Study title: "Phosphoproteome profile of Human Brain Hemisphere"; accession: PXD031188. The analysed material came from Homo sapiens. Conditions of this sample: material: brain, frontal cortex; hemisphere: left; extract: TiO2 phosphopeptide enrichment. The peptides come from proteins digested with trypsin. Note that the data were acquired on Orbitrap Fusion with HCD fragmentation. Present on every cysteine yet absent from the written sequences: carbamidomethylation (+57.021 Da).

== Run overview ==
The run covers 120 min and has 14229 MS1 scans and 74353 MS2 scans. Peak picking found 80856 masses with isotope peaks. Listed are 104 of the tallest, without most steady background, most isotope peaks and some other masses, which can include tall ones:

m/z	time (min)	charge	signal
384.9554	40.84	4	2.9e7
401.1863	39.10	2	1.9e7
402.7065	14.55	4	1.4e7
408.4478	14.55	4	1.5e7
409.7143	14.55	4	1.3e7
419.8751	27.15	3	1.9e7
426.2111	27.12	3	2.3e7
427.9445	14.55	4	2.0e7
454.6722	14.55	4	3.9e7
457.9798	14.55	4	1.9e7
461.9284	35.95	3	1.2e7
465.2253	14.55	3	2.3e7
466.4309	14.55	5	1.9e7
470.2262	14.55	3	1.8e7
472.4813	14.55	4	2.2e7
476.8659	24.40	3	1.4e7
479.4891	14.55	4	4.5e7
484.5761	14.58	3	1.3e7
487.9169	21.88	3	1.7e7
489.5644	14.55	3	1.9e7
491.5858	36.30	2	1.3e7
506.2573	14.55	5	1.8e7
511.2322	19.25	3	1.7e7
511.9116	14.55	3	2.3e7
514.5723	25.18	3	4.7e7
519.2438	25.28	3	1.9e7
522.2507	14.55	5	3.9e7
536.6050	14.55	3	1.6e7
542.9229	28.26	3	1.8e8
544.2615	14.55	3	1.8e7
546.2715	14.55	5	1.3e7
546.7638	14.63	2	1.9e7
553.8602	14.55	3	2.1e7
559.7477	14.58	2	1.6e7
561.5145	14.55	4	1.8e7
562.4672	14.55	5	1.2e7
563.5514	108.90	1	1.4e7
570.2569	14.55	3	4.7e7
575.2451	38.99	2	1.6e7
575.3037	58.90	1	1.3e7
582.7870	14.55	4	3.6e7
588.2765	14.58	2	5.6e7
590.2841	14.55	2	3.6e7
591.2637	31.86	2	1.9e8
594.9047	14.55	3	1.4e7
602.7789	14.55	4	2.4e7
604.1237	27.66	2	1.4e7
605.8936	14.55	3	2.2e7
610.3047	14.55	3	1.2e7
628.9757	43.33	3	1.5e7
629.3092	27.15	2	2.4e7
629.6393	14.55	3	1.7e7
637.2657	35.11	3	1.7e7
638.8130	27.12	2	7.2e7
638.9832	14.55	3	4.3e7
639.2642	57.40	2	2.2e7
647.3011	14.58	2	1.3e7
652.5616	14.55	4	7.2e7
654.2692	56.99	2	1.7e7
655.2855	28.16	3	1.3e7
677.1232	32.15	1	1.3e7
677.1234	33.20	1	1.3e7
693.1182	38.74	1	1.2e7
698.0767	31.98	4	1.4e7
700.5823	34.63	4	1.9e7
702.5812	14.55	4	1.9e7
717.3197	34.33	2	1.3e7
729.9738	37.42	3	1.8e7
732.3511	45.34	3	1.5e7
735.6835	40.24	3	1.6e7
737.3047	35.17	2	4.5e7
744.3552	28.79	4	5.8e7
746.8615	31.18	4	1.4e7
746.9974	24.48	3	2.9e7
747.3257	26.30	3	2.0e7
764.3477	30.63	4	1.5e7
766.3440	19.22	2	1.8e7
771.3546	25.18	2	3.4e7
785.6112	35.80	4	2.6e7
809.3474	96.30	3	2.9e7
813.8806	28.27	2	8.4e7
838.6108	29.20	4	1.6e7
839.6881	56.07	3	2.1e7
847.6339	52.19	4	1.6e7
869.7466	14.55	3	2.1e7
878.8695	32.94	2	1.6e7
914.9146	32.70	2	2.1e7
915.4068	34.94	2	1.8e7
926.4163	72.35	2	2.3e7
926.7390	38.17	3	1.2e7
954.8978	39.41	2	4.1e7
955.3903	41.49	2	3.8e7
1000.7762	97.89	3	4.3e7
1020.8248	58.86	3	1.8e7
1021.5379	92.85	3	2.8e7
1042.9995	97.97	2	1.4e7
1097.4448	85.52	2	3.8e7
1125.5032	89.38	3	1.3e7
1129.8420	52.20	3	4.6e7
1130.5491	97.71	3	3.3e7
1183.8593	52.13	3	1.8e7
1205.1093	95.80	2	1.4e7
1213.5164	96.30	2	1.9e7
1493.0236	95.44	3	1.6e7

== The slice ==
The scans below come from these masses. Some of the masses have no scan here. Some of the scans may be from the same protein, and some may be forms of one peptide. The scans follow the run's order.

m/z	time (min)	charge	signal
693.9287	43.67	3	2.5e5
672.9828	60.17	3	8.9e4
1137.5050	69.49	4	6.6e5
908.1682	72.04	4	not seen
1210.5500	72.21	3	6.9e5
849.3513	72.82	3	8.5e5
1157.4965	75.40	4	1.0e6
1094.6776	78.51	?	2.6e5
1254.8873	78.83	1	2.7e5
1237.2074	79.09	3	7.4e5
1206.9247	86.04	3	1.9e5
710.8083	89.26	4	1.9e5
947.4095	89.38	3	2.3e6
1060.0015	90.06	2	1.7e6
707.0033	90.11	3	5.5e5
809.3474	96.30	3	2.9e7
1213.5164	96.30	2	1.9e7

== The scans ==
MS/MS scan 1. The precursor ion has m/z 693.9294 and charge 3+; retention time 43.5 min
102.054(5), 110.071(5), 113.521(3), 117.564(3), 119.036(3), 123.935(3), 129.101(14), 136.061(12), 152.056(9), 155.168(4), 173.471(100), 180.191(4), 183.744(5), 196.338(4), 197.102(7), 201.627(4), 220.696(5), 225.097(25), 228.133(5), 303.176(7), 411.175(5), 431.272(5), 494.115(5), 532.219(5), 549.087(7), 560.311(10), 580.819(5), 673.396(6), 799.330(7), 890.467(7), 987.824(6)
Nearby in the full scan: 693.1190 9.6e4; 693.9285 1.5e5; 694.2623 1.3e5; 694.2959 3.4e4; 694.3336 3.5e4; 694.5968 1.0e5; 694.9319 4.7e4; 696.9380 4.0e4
Candidate peptides:
1. SHWDDSTS[Phospho]DS[Phospho]ELEKGAR - very low
2. SHWDDS[Phospho]TS[Phospho]DSELEKGAR - very low
3. SHWDDS[Phospho]TSDS[Phospho]ELEKGAR - very low
4. SHWDDST[Phospho]S[Phospho]DSELEKGAR - very low
Protein: Microtubule-associated protein 1A (MAP1A, P78559), if the peptide is right
Assigned peaks under the best match:
- 303.176: y3 +GAR
- 431.272: y4 +K
- 560.311: y5 +E
- 673.396: y6 +L
- 225.097: b2 +SH
- 411.175: b3 +W
- 197.102: a2
- 102.054: imm E
- 110.071: imm H

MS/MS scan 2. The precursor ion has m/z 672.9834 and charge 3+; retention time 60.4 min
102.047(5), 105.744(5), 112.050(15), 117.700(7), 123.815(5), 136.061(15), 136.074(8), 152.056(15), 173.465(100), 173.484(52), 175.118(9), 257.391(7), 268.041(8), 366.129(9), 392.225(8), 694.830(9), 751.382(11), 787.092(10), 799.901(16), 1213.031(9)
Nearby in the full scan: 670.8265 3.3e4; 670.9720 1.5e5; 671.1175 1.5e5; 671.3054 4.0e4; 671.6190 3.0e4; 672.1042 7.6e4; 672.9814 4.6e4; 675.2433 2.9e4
Candidate peptides:
1. GPS[Phospho]PPLNGNILSCSPDRR - low
Protein: Microtubule-associated protein 1A (MAP1A, P78559), if the peptide is right
Assigned peaks:
- 175.118: y1 +R
- 694.830: y12^2
- 751.382: y13^2 +L
- 799.901: y14^2 +P

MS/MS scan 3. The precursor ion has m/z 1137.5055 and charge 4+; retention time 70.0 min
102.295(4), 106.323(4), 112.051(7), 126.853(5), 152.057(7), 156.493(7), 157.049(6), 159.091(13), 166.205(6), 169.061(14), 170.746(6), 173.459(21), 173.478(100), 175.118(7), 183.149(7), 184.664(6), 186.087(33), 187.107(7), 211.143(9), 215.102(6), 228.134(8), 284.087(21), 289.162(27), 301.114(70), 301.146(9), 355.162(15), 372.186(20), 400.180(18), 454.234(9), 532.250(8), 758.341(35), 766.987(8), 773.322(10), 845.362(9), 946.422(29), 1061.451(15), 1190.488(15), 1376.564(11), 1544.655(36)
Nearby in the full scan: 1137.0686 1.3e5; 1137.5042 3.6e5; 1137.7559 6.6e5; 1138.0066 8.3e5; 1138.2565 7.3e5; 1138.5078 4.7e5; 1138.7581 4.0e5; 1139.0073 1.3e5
Candidate peptides:
1. GQDVVQEWQETS[Phospho]PTREEPAGEQKELAPAWEDTSPEQDNR - medium
2. GQDVVQEWQET[Phospho]SPTREEPAGEQKELAPAWEDTSPEQDNR - very low
3. GQDVVQEWQETSPT[Phospho]REEPAGEQKELAPAWEDTSPEQDNR - very low
Protein: Microtubule-associated protein 1A (MAP1A, P78559)
Assigned peaks under the best match:
- 175.118: y1 +R
- 289.162: y2 +N
- 532.250: y4 +QD
- 758.341: y6 +PE
- 845.362: y7 +S
- 946.422: y8 +T
- 1061.451: y9 +D
- 1190.488: y10 +E
- 1376.564: y11 +W
- 1544.655: y13 +PA
- 186.087: b2 +GQ
- 301.114: b3 +D
- 400.180: b4 +V
- 169.061: b2-NH3
- 284.087: b3-NH3
- 372.186: a4
- 187.107: int DV-CO
- 215.102: int DV
- 228.134: int VQ
- 355.162: int PEQ
- 159.091: imm W

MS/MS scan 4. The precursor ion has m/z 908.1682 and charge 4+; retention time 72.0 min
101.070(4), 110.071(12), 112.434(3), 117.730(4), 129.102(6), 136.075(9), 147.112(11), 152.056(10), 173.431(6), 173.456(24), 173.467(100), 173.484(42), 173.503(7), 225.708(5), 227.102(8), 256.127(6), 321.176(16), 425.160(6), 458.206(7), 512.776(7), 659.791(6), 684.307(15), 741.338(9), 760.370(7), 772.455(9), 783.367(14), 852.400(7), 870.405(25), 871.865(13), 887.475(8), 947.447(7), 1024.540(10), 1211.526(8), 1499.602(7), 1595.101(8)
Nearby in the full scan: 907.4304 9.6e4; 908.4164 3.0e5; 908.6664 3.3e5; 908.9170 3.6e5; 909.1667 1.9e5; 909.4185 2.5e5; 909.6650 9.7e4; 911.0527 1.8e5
Candidate peptides:
1. DRWPEVSPEDTQSLSLSEES[Phospho]PSKETSLDVSSK - very low
2. DRWPEVSPEDTQSLSLSEESPSKETS[Phospho]LDVSSK - very low
3. DRWPEVSPEDTQSLSLSEESPSKET[Phospho]SLDVSSK - very low
Protein: Microtubule-associated protein 1A (MAP1A, P78559), if the peptide is right
Assigned peaks under the best match:
- 147.112: y1 +K
- 321.176: y3 +SS
- 684.307: b5
- 783.367: b6 +V
- 870.405: b7 +S
- 1211.526: b10 +PED
- 129.102: y1-H2O
- 852.400: b7-H2O
- 101.070: imm Q

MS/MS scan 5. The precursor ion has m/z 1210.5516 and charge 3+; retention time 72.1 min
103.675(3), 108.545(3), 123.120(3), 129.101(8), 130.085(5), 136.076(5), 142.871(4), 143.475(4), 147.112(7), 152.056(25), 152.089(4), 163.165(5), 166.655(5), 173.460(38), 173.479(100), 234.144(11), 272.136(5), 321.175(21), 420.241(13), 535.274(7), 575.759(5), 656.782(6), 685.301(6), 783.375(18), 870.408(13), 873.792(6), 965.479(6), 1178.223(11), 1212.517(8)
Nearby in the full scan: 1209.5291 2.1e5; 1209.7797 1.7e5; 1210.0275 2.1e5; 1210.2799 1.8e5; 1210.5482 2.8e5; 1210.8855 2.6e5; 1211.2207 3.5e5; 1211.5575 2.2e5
Candidate peptides:
1. DRWPEVSPEDTQSLSLSEES[Phospho]PSKETSLDVSSK - low
2. DRWPEVSPEDTQSLS[Phospho]LSEESPSKETSLDVSSK - very low
3. DRWPEVSPEDTQSLSLS[Phospho]EESPSKETSLDVSSK - very low
4. DRWPEVSPEDTQS[Phospho]LSLSEESPSKETSLDVSSK - very low
Protein: Microtubule-associated protein 1A (MAP1A, P78559), if the peptide is right
Assigned peaks under the best match:
- 147.112: y1 +K
- 234.144: y2 +S
- 321.175: y3 +S
- 420.241: y4 +V
- 535.274: y5 +D
- 965.479: y9
- 272.136: b2 +DR
- 783.375: b6
- 870.408: b7 +S
- 656.782: b11^2
- 129.101: y1-H2O
- 130.085: y1-NH3
- 152.089: y3-H2O^2

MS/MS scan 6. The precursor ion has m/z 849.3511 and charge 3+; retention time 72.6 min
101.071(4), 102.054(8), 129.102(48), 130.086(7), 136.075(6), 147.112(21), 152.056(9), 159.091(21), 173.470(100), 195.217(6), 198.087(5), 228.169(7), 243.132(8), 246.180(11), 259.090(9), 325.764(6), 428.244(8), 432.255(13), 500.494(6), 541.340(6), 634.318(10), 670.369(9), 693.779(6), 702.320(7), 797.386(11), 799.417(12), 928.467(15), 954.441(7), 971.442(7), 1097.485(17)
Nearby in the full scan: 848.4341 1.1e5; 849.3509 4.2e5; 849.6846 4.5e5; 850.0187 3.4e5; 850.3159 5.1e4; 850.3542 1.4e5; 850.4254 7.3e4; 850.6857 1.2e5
Candidate peptides:
1. KVAELEEEQS[Phospho]QGS[Phospho]SSYSDWVK - medium
2. KVAELEEEQS[Phospho]QGSS[Phospho]SYSDWVK - very low
3. KVAELEEEQS[Phospho]QGSSS[Phospho]YSDWVK - very low
Protein: Microtubule-associated protein 1A (MAP1A, P78559)
Assigned peaks under the best match:
- 147.112: y1 +K
- 246.180: y2 +V
- 432.255: y3 +W
- 634.318: y5 +SD
- 797.386: y6 +Y
- 971.442: y8 +SS
- 228.169: b2 +KV
- 428.244: b4 +AE
- 541.340: b5 +L
- 670.369: b6 +E
- 799.417: b7 +E
- 928.467: b8 +E
- 129.102: y1-H2O
- 130.086: y1-NH3
- 1097.485: y10-H3PO4
- 243.132: int EL
- 259.090: int EE
- 101.071: imm Q
- 102.054: imm E
- 136.075: imm Y
- 159.091: imm W

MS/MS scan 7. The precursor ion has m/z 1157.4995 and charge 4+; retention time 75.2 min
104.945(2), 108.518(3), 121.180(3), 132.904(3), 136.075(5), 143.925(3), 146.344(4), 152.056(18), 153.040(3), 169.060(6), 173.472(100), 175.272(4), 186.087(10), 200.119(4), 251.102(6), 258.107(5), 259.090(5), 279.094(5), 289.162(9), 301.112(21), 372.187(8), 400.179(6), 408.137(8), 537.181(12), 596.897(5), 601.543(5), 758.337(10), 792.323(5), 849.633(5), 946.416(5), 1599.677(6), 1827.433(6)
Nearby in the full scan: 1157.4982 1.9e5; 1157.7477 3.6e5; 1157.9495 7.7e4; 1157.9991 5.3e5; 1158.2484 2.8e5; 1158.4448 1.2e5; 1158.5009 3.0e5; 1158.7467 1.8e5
Candidate peptides:
1. GQDVVQEWQETS[Phospho]PTREEPAGEQKELAPAWEDTS[Phospho]PEQDNR - very low
2. GQDVVQEWQET[Phospho]S[Phospho]PTREEPAGEQKELAPAWEDTSPEQDNR - very low
3. GQDVVQEWQETS[Phospho]PT[Phospho]REEPAGEQKELAPAWEDTSPEQDNR - very low
Protein: Microtubule-associated protein 1A (MAP1A, P78559), if the peptide is right
Assigned peaks under the best match:
- 289.162: y2 +NR
- 758.337: y6
- 186.087: b2 +GQ
- 301.112: b3 +D
- 400.179: b4 +V
- 169.060: b2-NH3
- 372.187: a4
- 258.107: int AGE

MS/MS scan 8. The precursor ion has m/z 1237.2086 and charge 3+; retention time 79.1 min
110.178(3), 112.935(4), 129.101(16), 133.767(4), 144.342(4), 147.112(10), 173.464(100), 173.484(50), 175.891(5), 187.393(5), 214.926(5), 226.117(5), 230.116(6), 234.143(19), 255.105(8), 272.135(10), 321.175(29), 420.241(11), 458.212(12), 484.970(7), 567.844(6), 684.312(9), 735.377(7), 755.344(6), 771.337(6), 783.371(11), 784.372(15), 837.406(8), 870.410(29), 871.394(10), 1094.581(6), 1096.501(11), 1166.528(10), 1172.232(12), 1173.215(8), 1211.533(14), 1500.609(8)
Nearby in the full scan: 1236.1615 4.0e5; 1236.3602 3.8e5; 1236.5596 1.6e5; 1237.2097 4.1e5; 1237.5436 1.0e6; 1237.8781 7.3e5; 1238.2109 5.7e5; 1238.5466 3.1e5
Candidate peptides:
1. DRWPEVSPEDTQSLSLSEES[Phospho]PS[Phospho]KETSLDVSSK - very low
2. DRWPEVSPEDTQS[Phospho]LSLSEES[Phospho]PSKETSLDVSSK - very low
3. DRWPEVSPEDTQSLS[Phospho]LSEES[Phospho]PSKETSLDVSSK - very low
4. DRWPEVSPEDTQSLSLS[Phospho]EES[Phospho]PSKETSLDVSSK - very low
Protein: Microtubule-associated protein 1A (MAP1A, P78559), if the peptide is right
Assigned peaks under the best match:
- 147.112: y1 +K
- 234.143: y2 +S
- 321.175: y3 +S
- 420.241: y4 +V
- 735.377: y7 +SLD
- 272.135: b2 +DR
- 458.212: b3 +W
- 684.312: b5 +PE
- 783.371: b6 +V
- 870.410: b7 +S
- 1096.501: b9 +PE
- 1211.533: b10 +D
- 129.101: y1-H2O
- 255.105: b2-NH3
- 755.344: b13-H2O^2

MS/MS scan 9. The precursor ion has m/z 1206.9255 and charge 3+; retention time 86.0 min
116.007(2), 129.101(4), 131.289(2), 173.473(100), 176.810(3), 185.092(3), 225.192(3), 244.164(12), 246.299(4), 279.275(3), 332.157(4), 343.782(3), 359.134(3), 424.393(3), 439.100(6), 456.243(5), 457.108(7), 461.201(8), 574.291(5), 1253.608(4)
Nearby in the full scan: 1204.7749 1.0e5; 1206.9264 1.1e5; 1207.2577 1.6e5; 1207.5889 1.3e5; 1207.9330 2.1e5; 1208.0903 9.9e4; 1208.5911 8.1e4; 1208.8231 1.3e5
Candidate peptides:
1. SPFEIISPPASPPEMVGQRVPSAPGQES[Phospho]PIPDPK - very low
2. SPFEIISPPAS[Phospho]PPEMVGQRVPSAPGQESPIPDPK - very low
3. SPFEIIS[Phospho]PPASPPEMVGQRVPSAPGQESPIPDPK - very low
Protein: Microtubule-associated protein 1A (MAP1A, P78559), if the peptide is right
Assigned peaks under the best match:
- 244.164: y2 +PK
- 456.243: y4 +PD
- 185.092: b2 +SP
- 332.157: b3 +F
- 461.201: b4 +E
- 574.291: b5 +I
- 129.101: y1-H2O

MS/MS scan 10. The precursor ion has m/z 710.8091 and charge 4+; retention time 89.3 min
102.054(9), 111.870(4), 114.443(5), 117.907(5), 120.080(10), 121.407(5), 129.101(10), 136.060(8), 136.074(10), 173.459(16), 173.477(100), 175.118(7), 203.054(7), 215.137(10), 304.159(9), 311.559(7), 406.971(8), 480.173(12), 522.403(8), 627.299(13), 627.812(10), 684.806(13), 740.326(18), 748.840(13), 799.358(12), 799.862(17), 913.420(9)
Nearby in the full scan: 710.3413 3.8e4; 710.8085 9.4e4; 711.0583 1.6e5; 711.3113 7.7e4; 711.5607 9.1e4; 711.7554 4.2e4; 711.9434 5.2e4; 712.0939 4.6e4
Candidate peptides:
1. ELVLS[Phospho]S[Phospho]PEDLTQDFEEMKREER - fairly high
Protein: Microtubule-associated protein 1A (MAP1A, P78559)
Assigned peaks:
- 175.118: y1 +R
- 304.159: y2 +E
- 627.299: y9^2
- 684.806: y10^2 +D
- 748.840: y11^2 +Q
- 799.358: y12^2 +T
- 913.420: y14^2 +DL
- 740.326: y17^3 +S[Phospho]PE
- 102.054: a1
- 215.137: a2
- 120.080: imm F
- 799.862: y12^2+i

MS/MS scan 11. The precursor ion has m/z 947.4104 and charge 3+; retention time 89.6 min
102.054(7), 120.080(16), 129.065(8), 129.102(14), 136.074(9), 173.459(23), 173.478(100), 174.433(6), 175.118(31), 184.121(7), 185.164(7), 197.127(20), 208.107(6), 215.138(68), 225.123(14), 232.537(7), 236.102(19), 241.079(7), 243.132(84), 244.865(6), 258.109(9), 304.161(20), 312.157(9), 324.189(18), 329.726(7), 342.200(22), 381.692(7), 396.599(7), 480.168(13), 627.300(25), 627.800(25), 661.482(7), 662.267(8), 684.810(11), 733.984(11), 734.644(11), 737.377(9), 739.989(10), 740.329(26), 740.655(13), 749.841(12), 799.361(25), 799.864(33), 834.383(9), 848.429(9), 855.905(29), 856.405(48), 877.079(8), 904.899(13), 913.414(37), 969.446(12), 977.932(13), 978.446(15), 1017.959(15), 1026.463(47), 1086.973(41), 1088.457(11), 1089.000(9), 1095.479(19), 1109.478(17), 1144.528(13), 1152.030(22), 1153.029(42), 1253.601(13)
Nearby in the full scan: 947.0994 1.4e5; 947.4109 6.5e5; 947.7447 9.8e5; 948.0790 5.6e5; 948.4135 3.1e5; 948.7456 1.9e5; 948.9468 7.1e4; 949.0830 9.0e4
Same neutral mass as scan 10, in a different charge state and at about the same time. The peaks in common include that scan's y1, y2, y9^2, y10^2, y12^2 and y14^2.
Candidate peptides:
1. ELVLS[Phospho]S[Phospho]PEDLTQDFEEMKREER - high
Protein: Microtubule-associated protein 1A (MAP1A, P78559)
Assigned peaks:
- 175.118: y1 +R
- 304.161: y2 +E
- 848.429: y6
- 1253.601: y9 +FEE
- 627.300: y9^2
- 684.810: y10^2 +D
- 799.361: y12^2 +TQ
- 855.905: y13^2 +L
- 913.414: y14^2 +D
- 977.932: y15^2 +E
- 1026.463: y16^2 +P
- 243.132: b2 +EL
- 342.200: b3 +V
- 740.329: y11-NH3^2
- 904.899: y14-NH3^2
- 1017.959: y16-NH3^2
- 225.123: b2-H2O
- 324.189: b3-H2O
- 102.054: a1
- 215.138: a2
- 120.080: imm F
- 627.800: y9^2+i
- 799.864: y12^2+i
- 856.405: y13^2+i

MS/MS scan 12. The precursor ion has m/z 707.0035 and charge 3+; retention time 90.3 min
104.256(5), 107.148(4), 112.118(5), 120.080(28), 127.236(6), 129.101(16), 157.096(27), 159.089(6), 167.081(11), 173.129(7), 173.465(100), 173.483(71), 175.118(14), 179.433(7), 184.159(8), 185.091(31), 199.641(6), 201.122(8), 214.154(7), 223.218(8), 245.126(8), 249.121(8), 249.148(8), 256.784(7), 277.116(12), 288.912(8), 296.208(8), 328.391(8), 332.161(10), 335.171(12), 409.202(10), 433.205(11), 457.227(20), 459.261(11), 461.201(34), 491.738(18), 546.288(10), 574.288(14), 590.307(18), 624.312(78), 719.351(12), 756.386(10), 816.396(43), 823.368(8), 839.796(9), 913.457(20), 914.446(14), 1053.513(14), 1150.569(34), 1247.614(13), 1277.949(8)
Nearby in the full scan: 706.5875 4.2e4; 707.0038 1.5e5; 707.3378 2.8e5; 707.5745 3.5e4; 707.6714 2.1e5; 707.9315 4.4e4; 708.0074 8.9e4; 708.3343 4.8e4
Candidate peptides:
1. SPFEIISPPAS[Phospho]PPEMVGQR - high
Protein: Microtubule-associated protein 1A (MAP1A, P78559)
Assigned peaks:
- 175.118: y1 +R
- 459.261: y4 +VGQ
- 590.307: y5 +M
- 719.351: y6 +E
- 816.396: y7 +P
- 913.457: y8 +P
- 457.227: y8^2
- 185.091: b2 +SP
- 332.161: b3 +F
- 461.201: b4 +E
- 574.288: b5 +I
- 491.738: y9-H3PO4^2
- 1053.513: y10-H3PO4
- 1150.569: y11-H3PO4
- 1247.614: y12-H3PO4
- 624.312: y12-H3PO4^2
- 167.081: b2-H2O
- 756.386: b7-H2O
- 157.096: a2
- 433.205: a4
- 546.288: a5
- 173.129: int IS-CO
- 201.122: int IS
- 245.126: int PF
- 249.121: int FE-CO
- 277.116: int FE
- 120.080: imm F

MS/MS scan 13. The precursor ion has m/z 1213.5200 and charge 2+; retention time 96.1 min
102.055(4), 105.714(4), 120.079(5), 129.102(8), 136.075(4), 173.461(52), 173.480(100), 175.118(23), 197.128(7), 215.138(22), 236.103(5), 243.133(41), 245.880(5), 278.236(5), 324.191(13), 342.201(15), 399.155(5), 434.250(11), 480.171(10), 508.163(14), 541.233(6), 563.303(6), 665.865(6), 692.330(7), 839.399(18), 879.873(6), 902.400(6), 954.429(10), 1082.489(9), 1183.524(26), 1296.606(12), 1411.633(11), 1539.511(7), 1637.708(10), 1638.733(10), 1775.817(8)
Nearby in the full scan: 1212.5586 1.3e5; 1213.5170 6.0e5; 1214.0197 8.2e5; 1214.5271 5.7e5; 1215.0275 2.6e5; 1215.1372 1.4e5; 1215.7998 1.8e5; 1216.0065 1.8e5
Relative to scan 11, this peptide measures about 414.18 Da lighter. The peaks in common include scan 11's b2, b3 and y1. Moved by the same mass: that scan's y6 to 434.250 (y3 here), y9 to 839.399 (y6 here).
Candidate peptides:
1. ELVLS[Phospho]S[Phospho]PEDLTQDFEEMKR - high
Protein: Microtubule-associated protein 1A (MAP1A, P78559)
Assigned peaks:
- 175.118: y1 +R
- 434.250: y3 +MK
- 563.303: y4 +E
- 692.330: y5 +E
- 839.399: y6 +F
- 954.429: y7 +D
- 1082.489: y8 +Q
- 1183.524: y9 +T
- 1296.606: y10 +L
- 1411.633: y11 +D
- 1637.708: y13 +PE
- 243.133: b2 +EL
- 342.201: b3 +V
- 324.191: b3-H2O
- 102.055: a1
- 215.138: a2
- 120.079: imm F

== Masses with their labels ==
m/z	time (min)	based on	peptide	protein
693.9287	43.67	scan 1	SHWDDSTS[Phospho]DS[Phospho]ELEKGAR (only a guess)	MAP1A, if the peptide is right
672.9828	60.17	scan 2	GPS[Phospho]PPLNGNILSCSPDRR (uncertain)	MAP1A, if the peptide is right
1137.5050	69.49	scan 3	GQDVVQEWQETS[Phospho]PTREEPAGEQKELAPAWEDTSPEQDNR (site uncertain)	MAP1A
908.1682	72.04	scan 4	DRWPEVSPEDTQSLSLSEES[Phospho]PSKETSLDVSSK (only a guess)	MAP1A, if the peptide is right
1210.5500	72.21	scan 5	DRWPEVSPEDTQSLSLSEES[Phospho]PSKETSLDVSSK (only a guess)	MAP1A, if the peptide is right
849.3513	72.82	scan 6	KVAELEEEQS[Phospho]QGS[Phospho]SSYSDWVK (site uncertain)	MAP1A
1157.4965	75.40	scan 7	GQDVVQEWQETS[Phospho]PTREEPAGEQKELAPAWEDTS[Phospho]PEQDNR (only a guess)	MAP1A, if the peptide is right
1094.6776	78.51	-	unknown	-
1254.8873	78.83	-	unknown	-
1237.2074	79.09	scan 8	DRWPEVSPEDTQSLSLSEES[Phospho]PS[Phospho]KETSLDVSSK (only a guess)	MAP1A, if the peptide is right
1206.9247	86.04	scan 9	SPFEIISPPASPPEMVGQRVPSAPGQES[Phospho]PIPDPK (only a guess)	MAP1A, if the peptide is right
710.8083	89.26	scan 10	ELVLS[Phospho]S[Phospho]PEDLTQDFEEMKREER	MAP1A
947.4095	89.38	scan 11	ELVLS[Phospho]S[Phospho]PEDLTQDFEEMKREER	MAP1A
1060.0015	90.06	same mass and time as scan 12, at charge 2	SPFEIISPPAS[Phospho]PPEMVGQR	MAP1A
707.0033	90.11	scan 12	SPFEIISPPAS[Phospho]PPEMVGQR	MAP1A
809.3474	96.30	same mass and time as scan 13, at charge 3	ELVLS[Phospho]S[Phospho]PEDLTQDFEEMKR	MAP1A
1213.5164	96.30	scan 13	ELVLS[Phospho]S[Phospho]PEDLTQDFEEMKR	MAP1A

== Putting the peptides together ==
- Scans 3, 6, 10, 11, 12 and 13: 5 peptides of Microtubule-associated protein 1A (MAP1A, P78559). These scans cover residues 105-125, 522-543, 1643-1681 and 1791-1809 of its 2803 residues. Scans 1, 2, 4, 5, 7, 8 and 9 may belong here too.